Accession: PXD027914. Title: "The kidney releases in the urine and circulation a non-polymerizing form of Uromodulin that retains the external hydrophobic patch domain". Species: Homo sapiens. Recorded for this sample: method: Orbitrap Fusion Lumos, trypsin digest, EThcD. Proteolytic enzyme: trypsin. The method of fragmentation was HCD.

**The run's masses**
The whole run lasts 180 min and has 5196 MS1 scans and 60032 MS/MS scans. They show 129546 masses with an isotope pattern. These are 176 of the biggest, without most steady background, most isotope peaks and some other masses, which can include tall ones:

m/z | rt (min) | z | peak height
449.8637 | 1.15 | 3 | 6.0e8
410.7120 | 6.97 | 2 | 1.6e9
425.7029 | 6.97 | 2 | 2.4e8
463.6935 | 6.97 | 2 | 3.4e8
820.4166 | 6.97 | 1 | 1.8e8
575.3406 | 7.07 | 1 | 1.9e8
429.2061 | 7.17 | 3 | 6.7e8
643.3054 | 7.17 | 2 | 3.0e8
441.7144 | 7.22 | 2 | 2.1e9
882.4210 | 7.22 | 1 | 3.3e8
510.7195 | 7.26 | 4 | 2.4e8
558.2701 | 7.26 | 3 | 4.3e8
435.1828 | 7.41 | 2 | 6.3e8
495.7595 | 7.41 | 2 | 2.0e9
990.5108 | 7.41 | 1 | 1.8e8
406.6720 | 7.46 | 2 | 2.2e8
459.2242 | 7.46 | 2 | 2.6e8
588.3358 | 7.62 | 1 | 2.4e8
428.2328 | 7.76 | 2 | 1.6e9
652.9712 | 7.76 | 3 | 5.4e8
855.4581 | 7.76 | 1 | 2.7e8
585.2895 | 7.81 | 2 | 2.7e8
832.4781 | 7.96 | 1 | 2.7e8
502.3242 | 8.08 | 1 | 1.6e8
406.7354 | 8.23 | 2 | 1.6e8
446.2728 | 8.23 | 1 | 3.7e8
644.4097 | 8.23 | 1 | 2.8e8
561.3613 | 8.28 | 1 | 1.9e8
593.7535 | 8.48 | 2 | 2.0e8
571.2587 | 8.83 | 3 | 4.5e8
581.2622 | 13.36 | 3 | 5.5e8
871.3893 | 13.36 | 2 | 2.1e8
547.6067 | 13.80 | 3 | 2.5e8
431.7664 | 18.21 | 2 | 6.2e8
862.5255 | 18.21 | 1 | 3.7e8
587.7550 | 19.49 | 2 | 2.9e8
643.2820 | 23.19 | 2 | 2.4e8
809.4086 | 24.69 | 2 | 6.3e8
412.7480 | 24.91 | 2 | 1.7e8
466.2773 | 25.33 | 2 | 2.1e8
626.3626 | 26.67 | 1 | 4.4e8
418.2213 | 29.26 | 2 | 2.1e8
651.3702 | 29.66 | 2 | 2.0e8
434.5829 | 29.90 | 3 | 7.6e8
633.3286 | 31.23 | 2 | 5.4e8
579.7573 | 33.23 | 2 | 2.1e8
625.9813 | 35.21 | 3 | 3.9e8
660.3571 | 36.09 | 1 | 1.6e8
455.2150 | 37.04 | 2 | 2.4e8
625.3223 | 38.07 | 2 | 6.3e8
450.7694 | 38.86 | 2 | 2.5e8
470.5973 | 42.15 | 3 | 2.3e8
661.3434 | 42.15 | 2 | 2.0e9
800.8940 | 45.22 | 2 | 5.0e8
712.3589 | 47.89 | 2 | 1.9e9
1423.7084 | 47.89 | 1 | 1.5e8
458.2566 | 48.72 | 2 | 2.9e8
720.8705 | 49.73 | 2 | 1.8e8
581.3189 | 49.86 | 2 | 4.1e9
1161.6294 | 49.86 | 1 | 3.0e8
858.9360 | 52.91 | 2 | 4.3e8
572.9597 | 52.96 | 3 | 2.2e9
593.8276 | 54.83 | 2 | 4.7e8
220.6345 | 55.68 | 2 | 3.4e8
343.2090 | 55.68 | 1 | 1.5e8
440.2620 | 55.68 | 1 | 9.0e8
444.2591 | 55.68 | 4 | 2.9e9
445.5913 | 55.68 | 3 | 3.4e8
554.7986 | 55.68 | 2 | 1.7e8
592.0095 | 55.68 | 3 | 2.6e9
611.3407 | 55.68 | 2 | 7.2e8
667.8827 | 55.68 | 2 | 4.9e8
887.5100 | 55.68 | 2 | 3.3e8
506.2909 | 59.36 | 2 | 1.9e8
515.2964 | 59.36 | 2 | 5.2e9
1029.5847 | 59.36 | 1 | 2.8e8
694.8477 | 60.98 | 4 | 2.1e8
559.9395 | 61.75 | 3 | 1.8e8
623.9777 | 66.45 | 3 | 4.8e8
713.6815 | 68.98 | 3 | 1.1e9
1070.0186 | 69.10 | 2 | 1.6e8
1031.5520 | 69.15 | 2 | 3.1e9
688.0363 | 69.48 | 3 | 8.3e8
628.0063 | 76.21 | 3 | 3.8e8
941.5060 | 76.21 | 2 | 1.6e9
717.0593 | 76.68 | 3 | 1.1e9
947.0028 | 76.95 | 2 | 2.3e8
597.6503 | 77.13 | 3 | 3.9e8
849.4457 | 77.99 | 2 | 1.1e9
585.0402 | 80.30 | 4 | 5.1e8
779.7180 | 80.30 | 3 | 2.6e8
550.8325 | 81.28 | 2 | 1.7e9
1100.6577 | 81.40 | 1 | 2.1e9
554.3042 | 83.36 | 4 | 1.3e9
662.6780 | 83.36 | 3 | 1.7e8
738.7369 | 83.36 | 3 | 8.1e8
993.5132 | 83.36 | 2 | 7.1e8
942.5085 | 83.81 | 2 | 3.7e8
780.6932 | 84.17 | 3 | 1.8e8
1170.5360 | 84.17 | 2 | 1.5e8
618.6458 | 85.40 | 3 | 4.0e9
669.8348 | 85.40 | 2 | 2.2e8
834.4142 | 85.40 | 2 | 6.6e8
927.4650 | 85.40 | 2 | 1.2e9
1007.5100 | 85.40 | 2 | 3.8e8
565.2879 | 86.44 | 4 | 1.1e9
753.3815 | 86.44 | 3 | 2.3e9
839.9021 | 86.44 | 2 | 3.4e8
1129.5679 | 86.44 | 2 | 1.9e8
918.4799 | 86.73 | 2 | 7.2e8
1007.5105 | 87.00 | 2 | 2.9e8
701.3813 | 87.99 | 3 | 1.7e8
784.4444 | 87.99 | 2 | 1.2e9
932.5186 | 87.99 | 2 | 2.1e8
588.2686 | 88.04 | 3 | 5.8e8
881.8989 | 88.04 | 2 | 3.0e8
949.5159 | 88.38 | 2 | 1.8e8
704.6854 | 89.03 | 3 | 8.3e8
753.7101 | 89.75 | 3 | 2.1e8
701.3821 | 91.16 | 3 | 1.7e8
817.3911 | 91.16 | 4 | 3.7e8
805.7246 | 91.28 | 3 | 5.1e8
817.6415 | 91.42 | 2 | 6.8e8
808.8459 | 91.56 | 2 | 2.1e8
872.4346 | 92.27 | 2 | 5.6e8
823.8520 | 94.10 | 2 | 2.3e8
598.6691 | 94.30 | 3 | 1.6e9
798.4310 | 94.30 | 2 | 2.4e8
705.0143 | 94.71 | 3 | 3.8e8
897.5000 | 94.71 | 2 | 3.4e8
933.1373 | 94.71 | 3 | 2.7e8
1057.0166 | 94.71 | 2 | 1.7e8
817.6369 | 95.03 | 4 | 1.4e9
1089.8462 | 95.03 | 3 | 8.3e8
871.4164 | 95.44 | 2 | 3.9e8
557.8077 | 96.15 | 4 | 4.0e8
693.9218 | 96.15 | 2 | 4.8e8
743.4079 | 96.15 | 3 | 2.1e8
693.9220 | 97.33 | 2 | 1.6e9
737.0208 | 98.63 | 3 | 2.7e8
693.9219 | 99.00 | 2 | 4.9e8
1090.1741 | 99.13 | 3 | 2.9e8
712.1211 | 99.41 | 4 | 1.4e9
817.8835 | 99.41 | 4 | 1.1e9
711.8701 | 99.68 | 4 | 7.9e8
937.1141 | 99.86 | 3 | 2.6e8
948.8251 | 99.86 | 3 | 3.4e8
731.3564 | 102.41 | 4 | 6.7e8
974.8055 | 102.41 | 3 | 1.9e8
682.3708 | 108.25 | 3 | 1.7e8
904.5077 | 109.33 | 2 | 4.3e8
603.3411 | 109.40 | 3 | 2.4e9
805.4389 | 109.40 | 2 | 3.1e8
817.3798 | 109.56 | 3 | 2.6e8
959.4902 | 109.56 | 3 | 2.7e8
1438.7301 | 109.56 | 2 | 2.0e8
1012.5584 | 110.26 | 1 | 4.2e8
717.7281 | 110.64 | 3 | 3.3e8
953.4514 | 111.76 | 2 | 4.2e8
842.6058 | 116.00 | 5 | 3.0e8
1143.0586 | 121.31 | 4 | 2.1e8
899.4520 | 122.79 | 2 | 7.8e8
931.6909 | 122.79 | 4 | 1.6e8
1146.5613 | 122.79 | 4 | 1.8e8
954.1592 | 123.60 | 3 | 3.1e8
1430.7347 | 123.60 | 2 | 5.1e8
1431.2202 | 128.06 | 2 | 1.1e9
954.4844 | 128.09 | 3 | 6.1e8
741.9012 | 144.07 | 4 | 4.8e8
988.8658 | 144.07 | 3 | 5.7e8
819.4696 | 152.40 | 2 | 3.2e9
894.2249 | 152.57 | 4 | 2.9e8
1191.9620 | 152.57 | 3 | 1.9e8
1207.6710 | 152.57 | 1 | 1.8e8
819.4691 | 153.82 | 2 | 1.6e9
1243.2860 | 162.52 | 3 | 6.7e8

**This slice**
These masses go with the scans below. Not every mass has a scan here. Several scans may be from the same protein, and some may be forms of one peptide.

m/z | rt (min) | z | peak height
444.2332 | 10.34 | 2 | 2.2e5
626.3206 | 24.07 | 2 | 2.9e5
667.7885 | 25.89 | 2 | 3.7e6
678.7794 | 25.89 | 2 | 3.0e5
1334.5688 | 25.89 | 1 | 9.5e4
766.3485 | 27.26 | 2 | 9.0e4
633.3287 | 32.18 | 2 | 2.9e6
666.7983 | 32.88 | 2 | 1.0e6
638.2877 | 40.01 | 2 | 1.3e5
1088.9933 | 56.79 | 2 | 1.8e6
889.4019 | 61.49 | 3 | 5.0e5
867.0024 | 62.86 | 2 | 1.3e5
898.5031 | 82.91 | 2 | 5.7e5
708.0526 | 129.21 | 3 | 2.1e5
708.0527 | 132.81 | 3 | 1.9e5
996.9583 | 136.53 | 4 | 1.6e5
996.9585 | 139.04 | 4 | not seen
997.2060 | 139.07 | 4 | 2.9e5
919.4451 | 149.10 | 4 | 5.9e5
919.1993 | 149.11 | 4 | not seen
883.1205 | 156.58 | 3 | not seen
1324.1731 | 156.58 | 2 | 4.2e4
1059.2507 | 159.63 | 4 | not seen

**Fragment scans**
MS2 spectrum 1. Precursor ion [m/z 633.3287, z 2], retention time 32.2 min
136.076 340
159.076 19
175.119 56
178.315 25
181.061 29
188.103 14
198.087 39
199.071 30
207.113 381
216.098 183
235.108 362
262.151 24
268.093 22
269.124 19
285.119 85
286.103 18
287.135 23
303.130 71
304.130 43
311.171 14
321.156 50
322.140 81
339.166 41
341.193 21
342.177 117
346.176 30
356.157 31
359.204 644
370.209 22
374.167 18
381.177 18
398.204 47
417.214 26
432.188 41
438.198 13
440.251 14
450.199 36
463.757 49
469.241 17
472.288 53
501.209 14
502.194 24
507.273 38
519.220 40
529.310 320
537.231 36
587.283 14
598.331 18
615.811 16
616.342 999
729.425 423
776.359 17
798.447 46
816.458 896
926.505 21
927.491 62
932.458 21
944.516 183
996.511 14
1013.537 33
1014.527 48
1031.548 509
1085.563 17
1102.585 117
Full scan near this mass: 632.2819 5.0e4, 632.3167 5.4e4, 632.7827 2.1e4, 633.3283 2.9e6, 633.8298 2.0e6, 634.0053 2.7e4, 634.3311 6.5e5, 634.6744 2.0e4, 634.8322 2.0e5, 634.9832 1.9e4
Interpretation: none found

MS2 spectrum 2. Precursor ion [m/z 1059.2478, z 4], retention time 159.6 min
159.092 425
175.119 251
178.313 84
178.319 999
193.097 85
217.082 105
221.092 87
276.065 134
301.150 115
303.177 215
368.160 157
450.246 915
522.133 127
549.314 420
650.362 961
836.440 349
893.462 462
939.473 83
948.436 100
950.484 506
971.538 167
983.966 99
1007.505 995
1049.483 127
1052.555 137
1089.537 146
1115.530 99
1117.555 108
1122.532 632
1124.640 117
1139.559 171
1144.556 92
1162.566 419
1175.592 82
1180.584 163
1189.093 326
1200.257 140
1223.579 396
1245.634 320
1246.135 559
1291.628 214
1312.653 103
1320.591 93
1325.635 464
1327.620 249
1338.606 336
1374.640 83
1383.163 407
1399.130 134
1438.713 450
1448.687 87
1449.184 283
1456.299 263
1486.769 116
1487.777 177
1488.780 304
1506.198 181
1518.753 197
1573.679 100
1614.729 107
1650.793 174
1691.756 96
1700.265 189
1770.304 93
Interpretation: GYFLSGWHTIYLPDC(+57.02)RPLTVLC(+57.02)DMDTDGGGWTVFQR
Confidence: high, 99%
Alternatives: none
From: Ficolin-1 (FCN1, O00602)
Explained peaks: 159.092 (imm. W), 175.119 (y1+), 193.097 (a2+), 217.082 (int(DT)), 221.092 (b2+), 276.065 (int(DC(+57.02))), 303.177 (y2+), 368.160 (b3+), 450.246 (y3+), 522.133 (int(C(+57.02)DMD)), 549.314 (y4+), 650.362 (y5+), 836.440 (y6+), 893.462 (y7+), 948.436 (b8+), 950.484 (y8+), 983.966 (b16++), 1007.505 (y9+), 1049.483 (b9+), 1122.532 (y10+), 1139.559 (b19++), 1144.556 (b10-H2O+), 1162.566 (b10+), 1180.584 (b20-NH3++), 1189.093 (b20++), 1223.579 (y11+), 1245.634 (b21++), 1246.135 (b21++ 13C), 1320.591 (y12-H2O+), 1325.635 (b11+), 1338.606 (y12+), 1374.640 (b23-NH3++), 1383.163 (b23++), 1438.713 (b12+), 1448.687 (b24++), 1449.184 (b24++ 13C), 1506.198 (b25++), 1650.793 (b14+)

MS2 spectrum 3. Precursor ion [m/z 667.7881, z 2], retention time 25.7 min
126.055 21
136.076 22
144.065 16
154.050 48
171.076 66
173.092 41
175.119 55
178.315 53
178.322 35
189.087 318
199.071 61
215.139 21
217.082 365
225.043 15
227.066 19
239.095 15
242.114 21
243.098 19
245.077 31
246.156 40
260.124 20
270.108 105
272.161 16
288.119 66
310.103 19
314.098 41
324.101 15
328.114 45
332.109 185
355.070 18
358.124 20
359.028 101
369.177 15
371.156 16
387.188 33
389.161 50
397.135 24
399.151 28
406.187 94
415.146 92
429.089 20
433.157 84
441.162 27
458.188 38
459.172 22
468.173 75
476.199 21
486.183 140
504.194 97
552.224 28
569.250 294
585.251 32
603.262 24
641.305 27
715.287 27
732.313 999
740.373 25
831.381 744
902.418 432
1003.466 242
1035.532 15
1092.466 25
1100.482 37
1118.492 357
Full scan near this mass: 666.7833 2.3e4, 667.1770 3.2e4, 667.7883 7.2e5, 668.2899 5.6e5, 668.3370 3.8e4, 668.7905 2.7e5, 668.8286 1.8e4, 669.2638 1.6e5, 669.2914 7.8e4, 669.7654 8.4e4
Interpretation: SEDTAVYYC(+57.02)AR
Confidence: high, 99%
Alternatives: none
From: Immunoglobulin heavy variable 1-69D (IGHV1-69D, A0A0B4J2H0) (or a close relative)
Explained peaks: 136.076 (imm. Y), 173.092 (int(TA)), 175.119 (y1+), 189.087 (a2+), 199.071 (b2-H2O+), 217.082 (b2+), 227.066 (int(ED-H2O)), 245.077 (int(ED)), 246.156 (y2+), 270.108 (int(DTA-H2O)), 272.161 (int(TAV)), 288.119 (int(DTA)), 314.098 (b3-H2O+), 324.101 (int(YC(+57.02))), 332.109 (b3+), 387.188 (int(DTAV)), 389.161 (y3-NH3+), 406.187 (y3+), 415.146 (b4-H2O+), 433.157 (b4+), 476.199 (a5+), 486.183 (b5-H2O+), 504.194 (b5+), 552.224 (y4-NH3+), 569.250 (y4+), 585.251 (b6-H2O+), 603.262 (b6+), 715.287 (y5-NH3+), 732.313 (y5+), 831.381 (y6+), 902.418 (y7+), 1003.466 (y8+), 1100.482 (y9-H2O+), 1118.492 (y9+)

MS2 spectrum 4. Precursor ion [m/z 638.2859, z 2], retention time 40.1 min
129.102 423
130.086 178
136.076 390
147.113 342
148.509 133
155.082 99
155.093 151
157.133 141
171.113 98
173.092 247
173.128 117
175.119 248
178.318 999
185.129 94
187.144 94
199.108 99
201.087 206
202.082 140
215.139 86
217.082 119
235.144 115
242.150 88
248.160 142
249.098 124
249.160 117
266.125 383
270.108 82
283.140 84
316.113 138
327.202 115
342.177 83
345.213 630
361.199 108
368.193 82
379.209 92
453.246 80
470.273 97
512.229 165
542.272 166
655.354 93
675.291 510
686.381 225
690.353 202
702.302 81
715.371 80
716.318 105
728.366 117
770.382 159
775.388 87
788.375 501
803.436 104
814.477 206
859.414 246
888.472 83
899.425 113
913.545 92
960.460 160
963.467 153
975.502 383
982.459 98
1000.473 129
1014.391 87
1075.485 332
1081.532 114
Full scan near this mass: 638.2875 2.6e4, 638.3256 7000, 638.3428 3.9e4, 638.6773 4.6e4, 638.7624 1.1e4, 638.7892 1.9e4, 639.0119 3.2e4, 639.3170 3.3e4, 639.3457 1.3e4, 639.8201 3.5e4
Interpretation: AEDTAIYYCAR
Confidence: high, 99%
Alternatives: none
Explained peaks: 136.076 (imm. Y), 173.092 (a2+), 175.119 (y1+), 201.087 (b2+), 316.113 (b3+), 512.229 (y4+), 675.291 (y5+), 788.375 (y6+), 859.414 (y7+), 960.460 (y8+), 1075.485 (y9+)

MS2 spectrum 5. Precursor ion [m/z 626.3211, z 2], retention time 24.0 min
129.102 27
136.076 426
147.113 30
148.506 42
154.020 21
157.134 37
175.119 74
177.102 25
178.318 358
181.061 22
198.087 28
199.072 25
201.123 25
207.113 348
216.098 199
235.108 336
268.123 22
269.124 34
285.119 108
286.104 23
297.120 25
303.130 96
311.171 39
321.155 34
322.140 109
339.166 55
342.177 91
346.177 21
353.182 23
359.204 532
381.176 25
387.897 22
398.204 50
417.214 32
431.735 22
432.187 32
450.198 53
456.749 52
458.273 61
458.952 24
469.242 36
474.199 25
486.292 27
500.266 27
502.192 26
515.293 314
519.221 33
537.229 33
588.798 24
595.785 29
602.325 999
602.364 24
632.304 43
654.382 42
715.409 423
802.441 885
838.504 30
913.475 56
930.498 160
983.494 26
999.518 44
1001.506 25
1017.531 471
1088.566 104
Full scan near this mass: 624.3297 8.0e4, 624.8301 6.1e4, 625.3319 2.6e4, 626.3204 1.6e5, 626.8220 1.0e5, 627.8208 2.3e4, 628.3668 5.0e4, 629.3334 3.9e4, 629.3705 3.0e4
Interpretation: YASQSISGVPSR
Confidence: high, 99%
Alternatives: none
From: Immunoglobulin kappa variable 6D-21 (IGKV6D-21, A0A0A0MT36) (or a close relative)
Explained peaks: 136.076 (imm. Y), 175.119 (y1+), 198.087 (int(SQ-H2O)), 201.123 (int(SI)), 207.113 (a2+), 216.098 (int(SQ)), 235.108 (b2+), 285.119 (int(SQS-H2O)), 303.130 (int(SQS)), 322.140 (b3+), 342.177 (y3-NH3+), 359.204 (y3+), 432.187 (b4-H2O+), 450.198 (b4+), 456.749 (y9-H2O++), 458.273 (y4+), 500.266 (y10-H2O++), 515.293 (y5+), 519.221 (b5-H2O+), 537.229 (b5+), 602.325 (y6+), 632.304 (b6-H2O+), 715.409 (y7+), 802.441 (y8+), 913.475 (y9-NH3+), 930.498 (y9+), 999.518 (y10-H2O+), 1017.531 (y10+), 1088.566 (y11+)

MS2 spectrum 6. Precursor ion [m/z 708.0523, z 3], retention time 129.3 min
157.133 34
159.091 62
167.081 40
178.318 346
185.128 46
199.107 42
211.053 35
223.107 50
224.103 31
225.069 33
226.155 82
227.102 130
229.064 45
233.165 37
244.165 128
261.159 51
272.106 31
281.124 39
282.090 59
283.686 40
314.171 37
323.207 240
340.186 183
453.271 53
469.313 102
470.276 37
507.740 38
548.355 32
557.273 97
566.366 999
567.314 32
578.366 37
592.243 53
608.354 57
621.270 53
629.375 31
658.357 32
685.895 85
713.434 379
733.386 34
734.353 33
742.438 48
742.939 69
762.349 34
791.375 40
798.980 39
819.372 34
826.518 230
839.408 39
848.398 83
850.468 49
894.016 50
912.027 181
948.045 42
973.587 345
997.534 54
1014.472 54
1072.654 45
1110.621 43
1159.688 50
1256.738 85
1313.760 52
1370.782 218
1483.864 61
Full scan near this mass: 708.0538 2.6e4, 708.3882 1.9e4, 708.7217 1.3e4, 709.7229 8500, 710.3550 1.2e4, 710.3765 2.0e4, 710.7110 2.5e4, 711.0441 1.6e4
Interpretation: C(+57.02)PPGNILGGPSVFIFPPKPK
Confidence: fairly high, 90%
Alternatives: none
Explained peaks: 226.155 (y2-H2O+), 233.165 (int(FI-CO)), 244.165 (y2+), 261.159 (int(FI)), 283.686 (y5++), 323.207 (int(PPK)), 469.313 (y4+), 470.276 (int(FPPK)), 566.366 (y5+), 685.895 (y13++), 713.434 (y6+), 742.438 (y14++), 742.939 (y14++ 13C), 798.980 (y15++), 826.518 (y7+), 973.587 (y8+), 1072.654 (y9+), 1159.688 (y10+), 1256.738 (y11+), 1313.760 (y12+), 1370.782 (y13+), 1483.864 (y14+)

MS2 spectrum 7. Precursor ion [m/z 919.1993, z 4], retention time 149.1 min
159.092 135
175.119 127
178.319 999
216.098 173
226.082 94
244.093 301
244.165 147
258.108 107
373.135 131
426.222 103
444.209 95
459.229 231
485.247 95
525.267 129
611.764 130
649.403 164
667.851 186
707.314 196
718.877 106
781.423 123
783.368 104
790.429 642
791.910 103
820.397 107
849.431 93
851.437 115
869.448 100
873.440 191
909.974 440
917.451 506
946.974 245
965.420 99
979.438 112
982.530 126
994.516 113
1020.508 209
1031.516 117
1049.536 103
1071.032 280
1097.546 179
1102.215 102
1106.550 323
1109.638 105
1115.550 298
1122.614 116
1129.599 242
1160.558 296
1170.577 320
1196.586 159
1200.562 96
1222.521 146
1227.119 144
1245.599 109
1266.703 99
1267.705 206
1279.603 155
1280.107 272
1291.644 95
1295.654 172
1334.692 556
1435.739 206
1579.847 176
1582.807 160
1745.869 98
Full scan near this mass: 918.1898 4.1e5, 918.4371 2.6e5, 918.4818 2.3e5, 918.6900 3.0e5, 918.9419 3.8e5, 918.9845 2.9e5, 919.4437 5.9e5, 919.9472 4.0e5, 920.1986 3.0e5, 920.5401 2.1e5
Interpretation: NEEYNKSVQEIQATFFYFTPN(+0.98)KTEDTIFLR
Confidence: high, 98%
Alternatives: none
From: Alpha-1-acid glycoprotein 2 (ORM2, P19652) (or a close relative)
Explained peaks: 175.119 (y1+), 216.098 (a2+), 226.082 (b2-H2O+), 244.093 (b2+), 373.135 (b3+), 444.209 (int(SVQE)), 649.403 (y5+), 667.851 (y11++), 791.910 (y13++), 873.440 (y14++), 946.974 (y15++), 994.516 (y8+), 1020.508 (y16++), 1071.032 (y17++), 1097.546 (y18-H2O++), 1106.550 (y18++), 1122.614 (y9+), 1170.577 (y19++), 1227.119 (y20++), 1291.644 (y21++), 1334.692 (y11+), 1435.739 (y12+), 1582.807 (y13+), 1745.869 (y14+)

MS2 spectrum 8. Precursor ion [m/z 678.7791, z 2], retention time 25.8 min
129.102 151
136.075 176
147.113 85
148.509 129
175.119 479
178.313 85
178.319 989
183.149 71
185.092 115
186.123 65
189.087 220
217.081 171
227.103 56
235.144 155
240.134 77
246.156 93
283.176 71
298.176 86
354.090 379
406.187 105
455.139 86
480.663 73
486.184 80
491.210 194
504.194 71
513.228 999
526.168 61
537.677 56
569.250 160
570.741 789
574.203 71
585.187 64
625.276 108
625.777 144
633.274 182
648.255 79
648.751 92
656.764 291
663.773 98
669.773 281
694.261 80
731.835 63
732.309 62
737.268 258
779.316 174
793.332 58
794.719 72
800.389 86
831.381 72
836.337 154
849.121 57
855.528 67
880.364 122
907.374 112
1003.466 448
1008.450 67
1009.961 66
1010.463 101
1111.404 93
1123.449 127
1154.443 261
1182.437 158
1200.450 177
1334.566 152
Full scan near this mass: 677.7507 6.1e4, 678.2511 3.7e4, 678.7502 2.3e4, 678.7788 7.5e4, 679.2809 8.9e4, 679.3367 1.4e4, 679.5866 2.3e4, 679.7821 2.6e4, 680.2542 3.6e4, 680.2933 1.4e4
Relative to scan 3, the neutral mass is about 21.98 Da heavier. The peaks in common include scan 3's b2+, y1+, y2+, y3+, y4+, y5+, y6+ and y8+. Moved by the same mass: that scan's b3+ to 354.090, b4+ to 455.139.
Interpretation: SEDTAVYYC(+57.02)AR with a sodium ion in place of a proton (+21.982 Da); the site is not settled
Confidence: fairly high, 90%
Alternatives: none
From: Immunoglobulin heavy variable 1-69D (IGHV1-69D, A0A0B4J2H0) (or a close relative)
Explained peaks: 136.075 (imm. Y), 175.119 (y1+), 189.087 (a2+), 217.081 (b2+), 246.156 (y2+), 354.090 (b3+), 406.187 (y3+), 455.139 (b4+), 569.250 (y4+), 570.741 (y9++), 669.773 (precursor-H2O++), 732.309 (y5+), 831.381 (y6+), 1003.466 (y8+), 1111.404 (b9+), 1123.449 (y9-NH3+), 1154.443 (a10+), 1182.437 (b10+)

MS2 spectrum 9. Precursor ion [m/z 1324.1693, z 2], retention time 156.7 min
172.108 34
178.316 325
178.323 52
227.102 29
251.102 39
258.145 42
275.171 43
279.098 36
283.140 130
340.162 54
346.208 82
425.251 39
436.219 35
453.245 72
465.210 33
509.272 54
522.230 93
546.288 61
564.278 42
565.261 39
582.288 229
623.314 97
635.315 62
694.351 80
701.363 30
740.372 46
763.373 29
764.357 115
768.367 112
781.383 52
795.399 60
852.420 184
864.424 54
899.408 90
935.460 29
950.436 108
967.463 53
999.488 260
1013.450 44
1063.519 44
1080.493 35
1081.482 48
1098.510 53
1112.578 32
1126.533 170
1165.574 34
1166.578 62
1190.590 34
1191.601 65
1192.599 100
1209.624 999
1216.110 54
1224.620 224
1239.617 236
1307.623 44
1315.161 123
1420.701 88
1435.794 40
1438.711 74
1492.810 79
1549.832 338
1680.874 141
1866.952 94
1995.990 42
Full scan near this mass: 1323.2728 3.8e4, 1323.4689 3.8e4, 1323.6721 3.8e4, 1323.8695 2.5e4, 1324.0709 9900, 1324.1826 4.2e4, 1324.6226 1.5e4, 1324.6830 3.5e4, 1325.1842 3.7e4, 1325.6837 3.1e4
Interpretation: QAPGQGLEWMGGIIPIFGTANYAQK
Confidence: high, 99%
Alternatives: none
From: Immunoglobulin heavy variable 1-69D (IGHV1-69D, A0A0B4J2H0) (or a close relative)
Explained peaks: 172.108 (a2+), 258.145 (y2-NH3+), 275.171 (y2+), 283.140 (int(PGQ)), 340.162 (int(PGQG)), 346.208 (y3+), 453.245 (int(PGQGL)), 465.210 (b5-NH3+), 509.272 (y4+), 522.230 (b6-NH3+), 582.288 (int(PGQGLE)), 623.314 (y5+), 635.315 (b7-NH3+), 694.351 (y6+), 763.373 (b8-H2O+), 764.357 (b8-NH3+), 781.383 (b8+), 795.399 (y7+), 852.420 (y8+), 950.436 (b9-NH3+), 967.463 (b9+), 999.488 (y9+), 1080.493 (b10-H2O+), 1081.482 (b10-NH3+), 1098.510 (b10+), 1112.578 (y10+), 1192.599 (y11-NH3+), 1209.624 (y11+), 1216.110 (y23-NH3++), 1224.620 (y23++), 1307.623 (b13-H2O+), 1315.161 (precursor-H2O++), 1420.701 (b14-H2O+), 1435.794 (y13+), 1438.711 (b14+), 1492.810 (y14+), 1549.832 (y15+), 1680.874 (y16+), 1866.952 (y17+), 1995.990 (y18+)

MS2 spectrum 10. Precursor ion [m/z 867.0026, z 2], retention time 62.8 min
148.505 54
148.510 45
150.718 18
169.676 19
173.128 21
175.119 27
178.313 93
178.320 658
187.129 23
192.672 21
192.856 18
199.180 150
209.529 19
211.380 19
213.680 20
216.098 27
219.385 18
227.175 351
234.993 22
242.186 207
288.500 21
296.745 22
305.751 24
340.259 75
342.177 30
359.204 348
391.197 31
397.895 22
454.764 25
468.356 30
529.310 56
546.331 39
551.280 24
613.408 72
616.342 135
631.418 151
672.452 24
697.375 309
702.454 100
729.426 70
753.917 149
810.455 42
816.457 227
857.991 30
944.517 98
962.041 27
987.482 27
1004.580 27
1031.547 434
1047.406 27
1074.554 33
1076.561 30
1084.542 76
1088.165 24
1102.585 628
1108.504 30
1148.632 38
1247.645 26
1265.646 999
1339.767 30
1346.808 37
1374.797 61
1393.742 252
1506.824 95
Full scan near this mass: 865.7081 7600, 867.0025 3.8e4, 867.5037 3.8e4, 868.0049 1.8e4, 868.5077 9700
Interpretation: unassigned

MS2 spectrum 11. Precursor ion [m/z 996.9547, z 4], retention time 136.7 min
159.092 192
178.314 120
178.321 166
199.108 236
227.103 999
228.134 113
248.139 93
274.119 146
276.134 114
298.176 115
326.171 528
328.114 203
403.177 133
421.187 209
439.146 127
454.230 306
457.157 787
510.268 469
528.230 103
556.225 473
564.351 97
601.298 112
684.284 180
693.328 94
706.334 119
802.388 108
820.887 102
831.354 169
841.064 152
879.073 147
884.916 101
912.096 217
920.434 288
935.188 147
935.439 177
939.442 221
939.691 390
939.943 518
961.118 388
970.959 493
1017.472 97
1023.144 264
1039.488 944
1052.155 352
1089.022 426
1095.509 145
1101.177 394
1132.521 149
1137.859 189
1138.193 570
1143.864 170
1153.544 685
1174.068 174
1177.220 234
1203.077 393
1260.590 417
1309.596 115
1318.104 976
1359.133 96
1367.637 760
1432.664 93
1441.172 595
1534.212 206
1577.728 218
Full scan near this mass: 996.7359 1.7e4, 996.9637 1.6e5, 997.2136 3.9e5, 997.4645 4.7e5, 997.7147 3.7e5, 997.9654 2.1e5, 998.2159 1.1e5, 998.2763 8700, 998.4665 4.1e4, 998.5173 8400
Interpretation: DDPEVQFSWFVDDVEVHTAQTQPREEQFN(+0.98)STFR
Confidence: fairly high, 85%
Alternatives: DDPEVQFSWFVDDVEVHTAQTQPREEQ(+0.98)FNSTFR - very low, 15%
Explained peaks, assuming the first: 159.092 (imm. W), 199.108 (int(PE-CO)), 227.103 (int(PE)), 228.134 (int(VQ)), 248.139 (int(QF-CO)), 274.119 (int(SW)), 276.134 (int(QF)), 326.171 (int(PEV)), 328.114 (b3+), 403.177 (int(FSW-H2O)), 421.187 (int(FSW)), 439.146 (b4-H2O+), 454.230 (int(PEVQ)), 457.157 (b4+), 510.268 (y4+), 528.230 (a5+), 556.225 (b5+), 601.298 (int(PEVQF)), 684.284 (b6+), 693.328 (y17+++), 706.334 (y11++), 802.388 (y20+++), 820.887 (y13++), 831.354 (b7+), 879.073 (y22+++), 884.916 (y14++), 912.096 (y23+++), 920.434 (y15++), 939.442 (y31++++), 939.691 (y31++++ 13C), 939.943 (y31++++ 13C2), 961.118 (y24+++), 970.959 (y16++), 1023.144 (y25+++), 1039.488 (y17++), 1052.155 (y26+++), 1089.022 (y18++), 1101.177 (y27+++), 1143.864 (y28+++), 1153.544 (y19++), 1203.077 (y20++), 1260.590 (y21++), 1309.596 (y22-NH3++), 1318.104 (y22++), 1359.133 (y23-NH3++), 1367.637 (y23++), 1432.664 (y24-NH3++), 1441.172 (y24++), 1534.212 (y25++), 1577.728 (y26++)

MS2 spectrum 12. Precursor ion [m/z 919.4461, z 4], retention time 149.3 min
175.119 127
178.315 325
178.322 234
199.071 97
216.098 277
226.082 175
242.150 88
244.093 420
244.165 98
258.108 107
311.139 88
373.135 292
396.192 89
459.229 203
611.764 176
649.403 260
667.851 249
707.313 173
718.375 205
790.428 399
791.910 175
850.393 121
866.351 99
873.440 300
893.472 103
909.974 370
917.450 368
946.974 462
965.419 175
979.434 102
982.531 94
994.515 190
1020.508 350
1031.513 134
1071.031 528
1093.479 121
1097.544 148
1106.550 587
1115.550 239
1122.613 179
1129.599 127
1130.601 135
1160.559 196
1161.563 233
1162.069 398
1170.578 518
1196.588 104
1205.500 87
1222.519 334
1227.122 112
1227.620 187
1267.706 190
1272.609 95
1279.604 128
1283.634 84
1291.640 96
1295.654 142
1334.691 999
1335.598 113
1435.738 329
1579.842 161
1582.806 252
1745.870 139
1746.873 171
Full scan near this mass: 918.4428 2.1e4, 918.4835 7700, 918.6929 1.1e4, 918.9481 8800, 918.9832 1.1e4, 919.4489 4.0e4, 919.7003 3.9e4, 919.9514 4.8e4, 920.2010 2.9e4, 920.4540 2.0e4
Against scan 7, the neutral mass is about 0.99 Da heavier. The peaks in common include that scan's y14++, y15++, y16++, y17++, y18++, y19++, y20++ and y21++.
Interpretation: NEEYN(+0.98)KSVQEIQATFFYFTPN(+0.98)KTEDTIFLR
Confidence: fairly high, 95%
Alternatives: none
From: Alpha-1-acid glycoprotein 2 (ORM2, P19652) (or a close relative)
Explained peaks: 175.119 (y1+), 216.098 (a2+), 226.082 (b2-H2O+), 242.150 (int(IQ)), 244.093 (b2+), 258.108 (int(QE)), 311.139 (int(FY)), 373.135 (b3+), 396.192 (int(TFF)), 611.764 (b10++), 649.403 (y5+), 667.851 (y11++), 718.375 (y12++), 791.910 (y13++), 866.351 (b7+), 873.440 (y14++), 893.472 (y7+), 946.974 (y15++), 965.419 (b8+), 994.515 (y8+), 1020.508 (y16++), 1071.031 (y17++), 1093.479 (b9+), 1097.544 (y18-H2O++), 1106.550 (y18++), 1122.613 (y9+), 1162.069 (y19-NH3++), 1170.578 (y19++), 1205.500 (b10-NH3+), 1222.519 (b10+), 1227.122 (y20++), 1227.620 (y20++ 13C), 1291.640 (y21++), 1334.691 (y11+), 1335.598 (b11+), 1435.738 (y12+), 1582.806 (y13+), 1745.870 (y14+), 1746.873 (y14+ 13C)

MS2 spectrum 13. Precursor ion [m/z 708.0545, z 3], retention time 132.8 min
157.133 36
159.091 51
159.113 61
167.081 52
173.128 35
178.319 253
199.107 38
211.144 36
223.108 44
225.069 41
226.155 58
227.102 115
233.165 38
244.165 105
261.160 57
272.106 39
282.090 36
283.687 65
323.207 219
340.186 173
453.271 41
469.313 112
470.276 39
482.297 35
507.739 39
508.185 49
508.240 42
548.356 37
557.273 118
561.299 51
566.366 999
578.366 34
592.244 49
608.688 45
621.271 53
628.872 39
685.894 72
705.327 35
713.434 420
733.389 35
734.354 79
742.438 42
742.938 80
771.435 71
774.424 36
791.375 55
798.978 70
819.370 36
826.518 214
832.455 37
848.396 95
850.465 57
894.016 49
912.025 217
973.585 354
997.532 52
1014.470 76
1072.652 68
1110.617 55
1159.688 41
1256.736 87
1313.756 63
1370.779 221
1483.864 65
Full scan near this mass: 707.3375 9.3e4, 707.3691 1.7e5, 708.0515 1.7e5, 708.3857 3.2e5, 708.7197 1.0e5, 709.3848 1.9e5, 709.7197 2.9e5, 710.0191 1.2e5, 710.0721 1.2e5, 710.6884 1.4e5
The same precursor as scan 6, but 3 min later. Shared peaks include scan 6's y10+, y11+, y12+, y13+, y13++, y14+, y14++ and y15++.
Interpretation: C(+57.02)PPGNILGGPSVFIFPPKPK
Confidence: high, 99%
Alternatives: none
Explained peaks: 226.155 (y2-H2O+), 233.165 (int(FI-CO)), 244.165 (y2+), 261.160 (int(FI)), 283.687 (y5++), 323.207 (int(PPK)), 469.313 (y4+), 470.276 (int(FPPK)), 566.366 (y5+), 628.872 (y11++), 685.894 (y13++), 713.434 (y6+), 742.438 (y14++), 798.978 (y15++), 826.518 (y7+), 973.585 (y8+), 1072.652 (y9+), 1159.688 (y10+), 1256.736 (y11+), 1313.756 (y12+), 1370.779 (y13+), 1483.864 (y14+)

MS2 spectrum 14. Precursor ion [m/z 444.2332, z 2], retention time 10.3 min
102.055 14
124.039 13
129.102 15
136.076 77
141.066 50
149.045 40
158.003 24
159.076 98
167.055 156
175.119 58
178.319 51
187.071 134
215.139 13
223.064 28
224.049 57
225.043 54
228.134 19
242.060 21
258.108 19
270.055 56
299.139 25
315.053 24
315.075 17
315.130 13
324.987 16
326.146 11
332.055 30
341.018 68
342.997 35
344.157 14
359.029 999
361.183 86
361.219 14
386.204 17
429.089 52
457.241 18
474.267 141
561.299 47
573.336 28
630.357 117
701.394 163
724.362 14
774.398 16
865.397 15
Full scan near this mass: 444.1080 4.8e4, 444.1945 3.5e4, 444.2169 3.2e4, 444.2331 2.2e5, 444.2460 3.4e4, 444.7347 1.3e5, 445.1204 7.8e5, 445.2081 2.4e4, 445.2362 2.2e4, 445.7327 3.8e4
Interpretation: GEAGVIGER
Confidence: high, 99%
Alternatives: none
From: Ficolin-1 (FCN1, O00602)
Explained peaks: 102.055 (imm. E), 159.076 (a2+), 175.119 (y1+), 187.071 (b2+), 228.134 (int(AGV)), 258.108 (b3+), 315.130 (b4+), 344.157 (y3-NH3+), 361.183 (y3+), 457.241 (y4-NH3+), 474.267 (y4+), 573.336 (y5+), 630.357 (y6+), 701.394 (y7+)

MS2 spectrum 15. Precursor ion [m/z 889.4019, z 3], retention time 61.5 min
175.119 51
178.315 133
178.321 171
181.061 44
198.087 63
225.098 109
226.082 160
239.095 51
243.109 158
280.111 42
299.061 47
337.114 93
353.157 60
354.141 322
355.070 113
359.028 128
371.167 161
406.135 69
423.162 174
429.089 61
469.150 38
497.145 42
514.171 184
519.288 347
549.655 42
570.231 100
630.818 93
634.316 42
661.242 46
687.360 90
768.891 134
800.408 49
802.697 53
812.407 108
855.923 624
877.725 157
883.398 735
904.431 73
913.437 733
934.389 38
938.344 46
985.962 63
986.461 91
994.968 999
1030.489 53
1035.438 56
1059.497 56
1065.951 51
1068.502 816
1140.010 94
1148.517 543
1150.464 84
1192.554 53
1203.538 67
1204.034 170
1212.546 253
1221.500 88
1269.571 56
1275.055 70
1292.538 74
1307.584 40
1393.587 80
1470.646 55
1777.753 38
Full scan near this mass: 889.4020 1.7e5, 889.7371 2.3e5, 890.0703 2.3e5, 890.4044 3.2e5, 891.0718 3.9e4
Interpretation: QNQC(+57.02)FYN(+0.98)SSYLNVQREN(+0.98)GTVSR
Confidence: high, 98%
Alternatives: none
From: Alpha-1-acid glycoprotein 2 (ORM2, P19652)
Explained peaks: 175.119 (y1+), 225.098 (b2-H2O+), 226.082 (b2-NH3+), 243.109 (b2+), 353.157 (b3-H2O+), 354.141 (b3-NH3+), 371.167 (b3+), 514.171 (b4-NH3+), 519.288 (y5+), 630.818 (y11++), 634.316 (y6+), 661.242 (b5-NH3+), 687.360 (y12++), 768.891 (y13++), 812.407 (y14++), 855.923 (y15++), 883.398 (precursor-H2O+++), 904.431 (y16-H2O++), 913.437 (y16++), 938.344 (b7-H2O+), 985.962 (y17-H2O++), 986.461 (y17-NH3++), 994.968 (y17++), 1030.489 (y9-NH3+), 1059.497 (y18-H2O++), 1065.951 (b17-NH3++), 1068.502 (y18++), 1140.010 (y19-NH3++), 1148.517 (y19++), 1203.538 (y20-H2O++), 1204.034 (y20-NH3++), 1212.546 (y20++), 1269.571 (y21++)

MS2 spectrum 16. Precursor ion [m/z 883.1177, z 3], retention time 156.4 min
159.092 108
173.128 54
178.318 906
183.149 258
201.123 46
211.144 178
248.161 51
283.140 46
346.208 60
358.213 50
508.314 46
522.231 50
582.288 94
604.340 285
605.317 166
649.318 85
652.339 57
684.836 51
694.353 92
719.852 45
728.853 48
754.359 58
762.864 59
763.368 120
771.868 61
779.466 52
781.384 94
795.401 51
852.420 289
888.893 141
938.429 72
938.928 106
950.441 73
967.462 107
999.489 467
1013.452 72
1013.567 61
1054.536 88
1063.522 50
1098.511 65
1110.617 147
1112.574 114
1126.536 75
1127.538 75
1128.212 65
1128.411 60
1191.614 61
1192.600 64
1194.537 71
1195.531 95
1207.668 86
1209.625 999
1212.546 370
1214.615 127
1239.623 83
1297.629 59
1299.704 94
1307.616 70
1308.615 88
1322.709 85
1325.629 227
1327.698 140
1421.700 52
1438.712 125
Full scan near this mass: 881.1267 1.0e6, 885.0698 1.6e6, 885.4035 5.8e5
The same neutral mass as scan 9, at another charge and at about the same time. Shared peaks include scan 9's b14+, y3+, y6+, y7+, y8+, y9+, y10+ and y11+.
Interpretation: QAPGQGLEWMGGIIPIFGTANYAQK
Confidence: high, 99%
Alternatives: none
From: Immunoglobulin heavy variable 1-69D (IGHV1-69D, A0A0B4J2H0) (or a close relative)
Explained peaks: 159.092 (imm. W), 183.149 (int(IP-CO)), 211.144 (int(IP)), 283.140 (int(PGQ)), 346.208 (y3+), 358.213 (int(PIF)), 522.231 (b6-NH3+), 582.288 (int(PGQGLE)), 605.317 (y11++), 652.339 (b7+), 694.353 (y6+), 763.368 (b8-H2O+), 781.384 (b8+), 795.401 (y7+), 852.420 (y8+), 950.441 (b9-NH3+), 967.462 (b9+), 999.489 (y9+), 1098.511 (b10+), 1112.574 (y10+), 1191.614 (y11-H2O+), 1192.600 (y11-NH3+), 1194.537 (b12-H2O+), 1195.531 (b12-H2O+ 13C), 1209.625 (y11+), 1212.546 (b12+), 1297.629 (a13+), 1307.616 (b13-H2O+), 1308.615 (b13-NH3+), 1322.709 (y12+), 1325.629 (b13+), 1421.700 (b14-NH3+), 1438.712 (b14+)

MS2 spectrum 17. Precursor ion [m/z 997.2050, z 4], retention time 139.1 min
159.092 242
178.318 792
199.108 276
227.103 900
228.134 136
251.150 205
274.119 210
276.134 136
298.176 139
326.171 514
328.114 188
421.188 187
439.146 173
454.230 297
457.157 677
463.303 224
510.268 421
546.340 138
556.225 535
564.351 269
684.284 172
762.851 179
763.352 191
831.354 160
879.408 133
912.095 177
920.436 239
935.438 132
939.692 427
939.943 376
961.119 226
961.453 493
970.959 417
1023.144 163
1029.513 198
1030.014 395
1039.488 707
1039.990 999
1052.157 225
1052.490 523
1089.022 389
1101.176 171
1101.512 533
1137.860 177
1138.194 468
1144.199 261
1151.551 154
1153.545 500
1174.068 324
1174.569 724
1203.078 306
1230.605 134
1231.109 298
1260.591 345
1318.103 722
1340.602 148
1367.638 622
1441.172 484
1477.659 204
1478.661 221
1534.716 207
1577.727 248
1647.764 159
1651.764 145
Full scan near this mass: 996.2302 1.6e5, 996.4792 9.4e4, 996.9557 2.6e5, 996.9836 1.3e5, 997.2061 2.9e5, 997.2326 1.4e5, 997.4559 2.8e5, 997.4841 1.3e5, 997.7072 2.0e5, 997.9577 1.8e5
Interpretation: DDPEVQFSWFVDDVEVHTAQTQPREEQ(+0.98)FNSTFR via the M+1 peak
Confidence: fairly high, 90%
Alternatives: none
Explained peaks: 159.092 (imm. W), 199.108 (int(PE-CO)), 227.103 (int(PE)), 228.134 (int(VQ)), 274.119 (int(SW)), 276.134 (int(QF)), 326.171 (int(PEV)), 328.114 (b3+), 421.188 (int(FSW)), 439.146 (b4-H2O+), 454.230 (int(PEVQ)), 457.157 (b4+), 510.268 (y4+), 556.225 (b5+), 684.284 (b6+), 831.354 (b7+), 912.095 (y23+++), 920.436 (y15++), 961.119 (y24+++), 961.453 (y24+++ 13C), 970.959 (y16++), 1023.144 (y25+++), 1039.488 (y17++), 1039.990 (y17++ 13C), 1052.157 (y26+++), 1052.490 (y26+++ 13C), 1089.022 (y18++), 1101.176 (y27+++), 1101.512 (y27+++ 13C), 1153.545 (y19++), 1203.078 (y20++), 1260.591 (y21++), 1318.103 (y22++), 1367.638 (y23++), 1441.172 (y24++), 1478.661 (b25++), 1577.727 (y26++)

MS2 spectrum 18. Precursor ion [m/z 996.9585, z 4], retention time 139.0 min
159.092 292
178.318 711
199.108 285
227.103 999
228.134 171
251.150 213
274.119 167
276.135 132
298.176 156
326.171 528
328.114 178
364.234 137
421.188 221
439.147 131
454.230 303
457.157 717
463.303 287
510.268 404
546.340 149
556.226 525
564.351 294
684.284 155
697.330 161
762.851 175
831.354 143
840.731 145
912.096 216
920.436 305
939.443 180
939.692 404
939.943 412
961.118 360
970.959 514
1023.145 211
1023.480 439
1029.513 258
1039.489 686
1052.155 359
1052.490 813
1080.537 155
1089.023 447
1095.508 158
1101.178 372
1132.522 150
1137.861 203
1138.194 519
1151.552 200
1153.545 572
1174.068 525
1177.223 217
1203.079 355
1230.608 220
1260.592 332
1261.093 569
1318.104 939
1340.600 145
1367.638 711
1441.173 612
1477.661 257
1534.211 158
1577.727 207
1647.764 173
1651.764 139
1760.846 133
The same precursor as scan 11, but 2 min later. Recurring here: scan 11's y24++, y24+++, y25++, y25+++, y26++, y26+++, y27+++ and y31++++.
Interpretation: DDPEVQFSWFVDDVEVHTAQTQPREEQFN(+0.98)STFR
Confidence: medium, 70%
Alternatives: DDPEVQFSWFVDDVEVHTAQTQPREEQ(+0.98)FNSTFR - very low, 10%; DDPEVQFSWFVDDVEVHTAQTQ(+0.98)PREEQFNSTFR - very low, 10%; DDPEVQFSWFVDDVEVHTAQ(+0.98)TQPREEQFNSTFR - very low, 5%
Explained peaks, assuming the first: 159.092 (imm. W), 199.108 (int(PE-CO)), 227.103 (int(PE)), 228.134 (int(VQ)), 274.119 (int(SW)), 276.135 (int(QF)), 326.171 (int(PEV)), 328.114 (b3+), 421.188 (int(FSW)), 439.147 (b4-H2O+), 454.230 (int(PEVQ)), 457.157 (b4+), 510.268 (y4+), 556.226 (b5+), 684.284 (b6+), 697.330 (y11-H2O++), 831.354 (b7+), 840.731 (y21+++), 912.096 (y23+++), 920.436 (y15++), 939.443 (y31++++), 939.692 (y31++++ 13C), 939.943 (y31++++ 13C2), 961.118 (y24+++), 970.959 (y16++), 1023.145 (y25+++), 1023.480 (y25+++ 13C), 1039.489 (y17++), 1052.155 (y26+++), 1052.490 (y26+++ 13C), 1089.023 (y18++), 1101.178 (y27+++), 1153.545 (y19++), 1203.079 (y20++), 1260.592 (y21++), 1261.093 (y21++ 13C), 1318.104 (y22++), 1367.638 (y23++), 1441.173 (y24++), 1534.211 (y25++), 1577.727 (y26++)

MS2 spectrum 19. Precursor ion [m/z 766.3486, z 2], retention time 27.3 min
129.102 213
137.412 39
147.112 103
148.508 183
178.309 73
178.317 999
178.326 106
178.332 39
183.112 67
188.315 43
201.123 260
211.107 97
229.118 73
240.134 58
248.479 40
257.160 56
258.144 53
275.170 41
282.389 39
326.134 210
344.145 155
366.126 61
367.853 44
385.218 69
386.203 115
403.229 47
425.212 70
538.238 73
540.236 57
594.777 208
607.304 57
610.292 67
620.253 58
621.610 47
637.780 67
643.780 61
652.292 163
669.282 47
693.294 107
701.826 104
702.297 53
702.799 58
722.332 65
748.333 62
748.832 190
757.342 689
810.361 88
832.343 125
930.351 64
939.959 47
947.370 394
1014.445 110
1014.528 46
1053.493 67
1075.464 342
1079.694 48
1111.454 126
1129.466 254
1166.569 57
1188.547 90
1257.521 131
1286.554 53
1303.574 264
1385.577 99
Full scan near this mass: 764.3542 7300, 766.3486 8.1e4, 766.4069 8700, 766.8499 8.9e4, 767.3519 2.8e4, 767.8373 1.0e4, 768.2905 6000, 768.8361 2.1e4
Interpretation: EVDLKDYEDQQK plus a sodium ion in place of a proton (+21.982 Da), site not determined
Confidence: fairly high, 90%
Alternatives: none
From: Fibrinogen alpha chain (FGA, P02671)
Explained peaks: 129.102 (y1-H2O+), 147.112 (y1+), 201.123 (a2+), 211.107 (b2-H2O+), 229.118 (b2+), 257.160 (y2-H2O+), 258.144 (y2-NH3+), 275.170 (y2+), 326.134 (b3-H2O+), 344.145 (b3+), 385.218 (y3-H2O+), 386.203 (y3-NH3+), 403.229 (y3+), 538.238 (y8++), 540.236 (y4+), 594.777 (y9++), 620.253 (b10-H2O++), 643.780 (y10-NH3++), 652.292 (y10++), 669.282 (y5+), 693.294 (b11++), 701.826 (y11++), 757.342 (precursor-H2O++), 832.343 (y6+), 930.351 (y7-NH3+), 947.370 (y7+), 1075.464 (y8+), 1111.454 (b9-H2O+), 1129.466 (b9+), 1188.547 (y9+), 1257.521 (b10+), 1286.554 (y10-NH3+), 1303.574 (y10+), 1385.577 (b11+)

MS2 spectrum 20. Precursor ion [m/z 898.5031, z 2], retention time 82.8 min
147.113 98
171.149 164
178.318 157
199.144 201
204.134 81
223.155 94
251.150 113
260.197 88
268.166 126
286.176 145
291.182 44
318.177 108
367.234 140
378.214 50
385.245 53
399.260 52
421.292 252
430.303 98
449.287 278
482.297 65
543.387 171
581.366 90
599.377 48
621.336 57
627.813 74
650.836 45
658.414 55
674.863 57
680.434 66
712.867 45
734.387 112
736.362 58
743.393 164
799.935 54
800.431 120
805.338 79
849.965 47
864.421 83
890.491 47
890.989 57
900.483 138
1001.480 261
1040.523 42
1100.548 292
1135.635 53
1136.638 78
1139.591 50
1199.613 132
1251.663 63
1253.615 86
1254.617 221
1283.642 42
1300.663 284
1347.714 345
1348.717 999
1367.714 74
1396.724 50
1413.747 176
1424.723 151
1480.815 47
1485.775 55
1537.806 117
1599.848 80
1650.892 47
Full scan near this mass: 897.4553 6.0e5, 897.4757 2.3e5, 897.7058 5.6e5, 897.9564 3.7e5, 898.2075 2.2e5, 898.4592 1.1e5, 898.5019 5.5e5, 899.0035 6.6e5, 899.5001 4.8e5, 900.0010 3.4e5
Interpretation: VVLHPN(+0.98)YSQVDIGLIK
Confidence: fairly high, 90%
Alternatives: VVLHPNYSQ(+0.98)VDIGLIK - very low, 5%
From: Haptoglobin (HP, P00738)
Explained peaks, assuming the first: 147.113 (y1+), 171.149 (a2+), 199.144 (b2+), 260.197 (y2+), 421.292 (a4+), 430.303 (y4+), 449.287 (b4+), 543.387 (y5+), 658.414 (y6+), 1135.635 (y10+), 1253.615 (b11+), 1347.714 (y12+)

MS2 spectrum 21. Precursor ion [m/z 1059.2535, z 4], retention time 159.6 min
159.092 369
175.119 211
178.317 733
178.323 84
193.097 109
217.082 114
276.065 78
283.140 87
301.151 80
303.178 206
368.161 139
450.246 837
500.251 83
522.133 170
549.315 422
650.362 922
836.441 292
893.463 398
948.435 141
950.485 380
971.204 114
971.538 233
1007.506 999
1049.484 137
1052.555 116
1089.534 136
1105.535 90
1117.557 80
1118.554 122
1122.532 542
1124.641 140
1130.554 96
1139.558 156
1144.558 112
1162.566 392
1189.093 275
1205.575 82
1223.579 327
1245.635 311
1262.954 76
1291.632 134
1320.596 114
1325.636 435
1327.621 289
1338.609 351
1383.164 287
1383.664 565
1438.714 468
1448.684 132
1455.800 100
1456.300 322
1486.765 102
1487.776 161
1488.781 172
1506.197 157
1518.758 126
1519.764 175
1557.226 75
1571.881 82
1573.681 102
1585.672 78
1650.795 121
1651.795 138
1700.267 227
Same precursor as scan 2 and at about the same time. Shared peaks include scan 2's y5+, y6+, y7+, y8+, y9+, y10+, y11+ and y12+.
Interpretation: GYFLSGWHTIYLPDC(+57.02)RPLTVLC(+57.02)DMDTDGGGWTVFQR
Confidence: fairly high, 90%
Alternatives: none
From: Ficolin-1 (FCN1, O00602)
Explained peaks: 159.092 (imm. W), 175.119 (y1+), 193.097 (a2+), 217.082 (int(DT)), 276.065 (int(DC(+57.02))), 303.178 (y2+), 368.161 (b3+), 450.246 (y3+), 522.133 (int(C(+57.02)DMD)), 549.315 (y4+), 650.362 (y5+), 836.441 (y6+), 893.463 (y7+), 948.435 (b8+), 950.485 (y8+), 1007.506 (y9+), 1049.484 (b9+), 1122.532 (y10+), 1130.554 (b19-H2O++), 1139.558 (b19++), 1144.558 (b10-H2O+), 1162.566 (b10+), 1189.093 (b20++), 1205.575 (y11-H2O+), 1223.579 (y11+), 1245.635 (b21++), 1320.596 (y12-H2O+), 1325.636 (b11+), 1338.609 (y12+), 1383.164 (b23++), 1383.664 (b23++ 13C), 1438.714 (b12+), 1448.684 (b24++), 1506.197 (b25++), 1650.795 (b14+), 1651.795 (b14+ 13C)

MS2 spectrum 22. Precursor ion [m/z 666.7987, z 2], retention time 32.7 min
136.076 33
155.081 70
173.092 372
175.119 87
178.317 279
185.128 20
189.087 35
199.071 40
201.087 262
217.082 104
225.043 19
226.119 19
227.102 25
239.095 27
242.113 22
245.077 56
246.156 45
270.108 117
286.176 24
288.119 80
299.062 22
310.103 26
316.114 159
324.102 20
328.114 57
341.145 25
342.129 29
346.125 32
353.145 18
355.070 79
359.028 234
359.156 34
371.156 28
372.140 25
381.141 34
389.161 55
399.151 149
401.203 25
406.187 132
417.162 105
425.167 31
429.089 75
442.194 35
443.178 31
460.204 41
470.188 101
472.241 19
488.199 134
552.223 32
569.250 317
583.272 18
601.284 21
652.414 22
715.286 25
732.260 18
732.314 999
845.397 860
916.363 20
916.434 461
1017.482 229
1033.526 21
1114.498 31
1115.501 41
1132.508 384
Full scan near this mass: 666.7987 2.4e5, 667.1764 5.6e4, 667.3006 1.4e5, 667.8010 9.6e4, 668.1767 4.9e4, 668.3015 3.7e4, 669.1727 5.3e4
Against scan 4, the neutral mass is about 57.03 Da heavier. The peaks in common include that scan's b2+, b3+ and y1+. Shifted by that mass: scan 4's y4+ to 569.250, y5+ to 732.314, y6+ to 845.397, y7+ to 916.434, y8+ to 1017.482.
Interpretation: AEDTAIYYC(+57.02)AR
Confidence: high, 99%
Alternatives: none
Explained peaks: 136.076 (imm. Y), 173.092 (a2+), 175.119 (y1+), 185.128 (int(AI)), 189.087 (int(DT-CO)), 199.071 (int(DT-H2O)), 201.087 (b2+), 217.082 (int(DT)), 245.077 (int(ED)), 246.156 (y2+), 286.176 (int(TAI)), 288.119 (a3+), 316.114 (b3+), 324.102 (int(YC(+57.02))), 328.114 (int(EDT-H2O)), 346.125 (int(EDT)), 389.161 (y3-NH3+), 399.151 (b4-H2O+), 401.203 (int(DTAI)), 406.187 (y3+), 417.162 (b4+), 460.204 (a5+), 470.188 (b5-H2O+), 488.199 (b5+), 552.223 (y4-NH3+), 569.250 (y4+), 583.272 (b6-H2O+), 601.284 (b6+), 715.286 (y5-NH3+), 732.314 (y5+), 845.397 (y6+), 916.434 (y7+), 1017.482 (y8+), 1114.498 (y9-H2O+), 1115.501 (y9-H2O+ 13C), 1132.508 (y9+)

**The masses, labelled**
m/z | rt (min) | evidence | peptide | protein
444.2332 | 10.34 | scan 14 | GEAGVIGER | FCN1
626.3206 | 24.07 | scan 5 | YASQSISGVPSR | IGKV6D-21 (or a close relative)
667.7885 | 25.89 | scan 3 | SEDTAVYYC(+57.02)AR | IGHV1-69D (or a close relative)
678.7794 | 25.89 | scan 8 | SEDTAVYYC(+57.02)AR with a sodium ion in place of a proton (+21.982 Da); the site is not settled | IGHV1-69D (or a close relative)
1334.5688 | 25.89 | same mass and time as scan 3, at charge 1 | SEDTAVYYC(+57.02)AR | IGHV1-69D (or a close relative)
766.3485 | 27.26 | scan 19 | EVDLKDYEDQQK with a sodium ion in place of a proton (+21.982 Da); the site is not settled | FGA
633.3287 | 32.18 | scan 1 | unlabelled | -
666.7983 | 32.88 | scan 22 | AEDTAIYYC(+57.02)AR | -
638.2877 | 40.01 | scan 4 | AEDTAIYYCAR | -
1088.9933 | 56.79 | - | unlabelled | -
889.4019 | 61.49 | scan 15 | QNQC(+57.02)FYN(+0.98)SSYLNVQREN(+0.98)GTVSR | ORM2
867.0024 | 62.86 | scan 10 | unlabelled | -
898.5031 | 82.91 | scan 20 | VVLHPN(+0.98)YSQVDIGLIK (site uncertain) | HP
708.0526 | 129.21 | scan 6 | C(+57.02)PPGNILGGPSVFIFPPKPK | -
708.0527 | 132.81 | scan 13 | C(+57.02)PPGNILGGPSVFIFPPKPK | -
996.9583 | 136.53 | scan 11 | DDPEVQFSWFVDDVEVHTAQTQPREEQFN(+0.98)STFR (site uncertain) | -
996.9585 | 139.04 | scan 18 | DDPEVQFSWFVDDVEVHTAQTQPREEQFN(+0.98)STFR (site uncertain) | -
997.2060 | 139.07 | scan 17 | DDPEVQFSWFVDDVEVHTAQTQPREEQ(+0.98)FNSTFR via the M+1 peak | -
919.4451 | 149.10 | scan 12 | NEEYN(+0.98)KSVQEIQATFFYFTPN(+0.98)KTEDTIFLR | ORM2 (or a close relative)
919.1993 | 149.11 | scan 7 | NEEYNKSVQEIQATFFYFTPN(+0.98)KTEDTIFLR | ORM2 (or a close relative)
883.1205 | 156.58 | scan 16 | QAPGQGLEWMGGIIPIFGTANYAQK | IGHV1-69D (or a close relative)
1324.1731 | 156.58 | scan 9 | QAPGQGLEWMGGIIPIFGTANYAQK | IGHV1-69D (or a close relative)
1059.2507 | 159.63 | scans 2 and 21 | GYFLSGWHTIYLPDC(+57.02)RPLTVLC(+57.02)DMDTDGGGWTVFQR | FCN1

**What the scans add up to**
- Scans 2, 14 and 21: 2 peptides of Ficolin-1 (FCN1, O00602). These scans cover residues 64-72 and 125-160 of its 326 residues.
- Scans 3, 8, 9 and 16: 2 peptides of Immunoglobulin heavy variable 1-69D (IGHV1-69D, A0A0B4J2H0). These scans cover residues 58-82 and 107-117 of its 117 residues. Each could also come from a close relative.
- Scans 7, 12 and 15: 2 peptides of Alpha-1-acid glycoprotein 2 (ORM2, P19652). These scans cover residues 52-81 and 87-108 of its 201 residues. 1 of the peptides could also come from a close relative.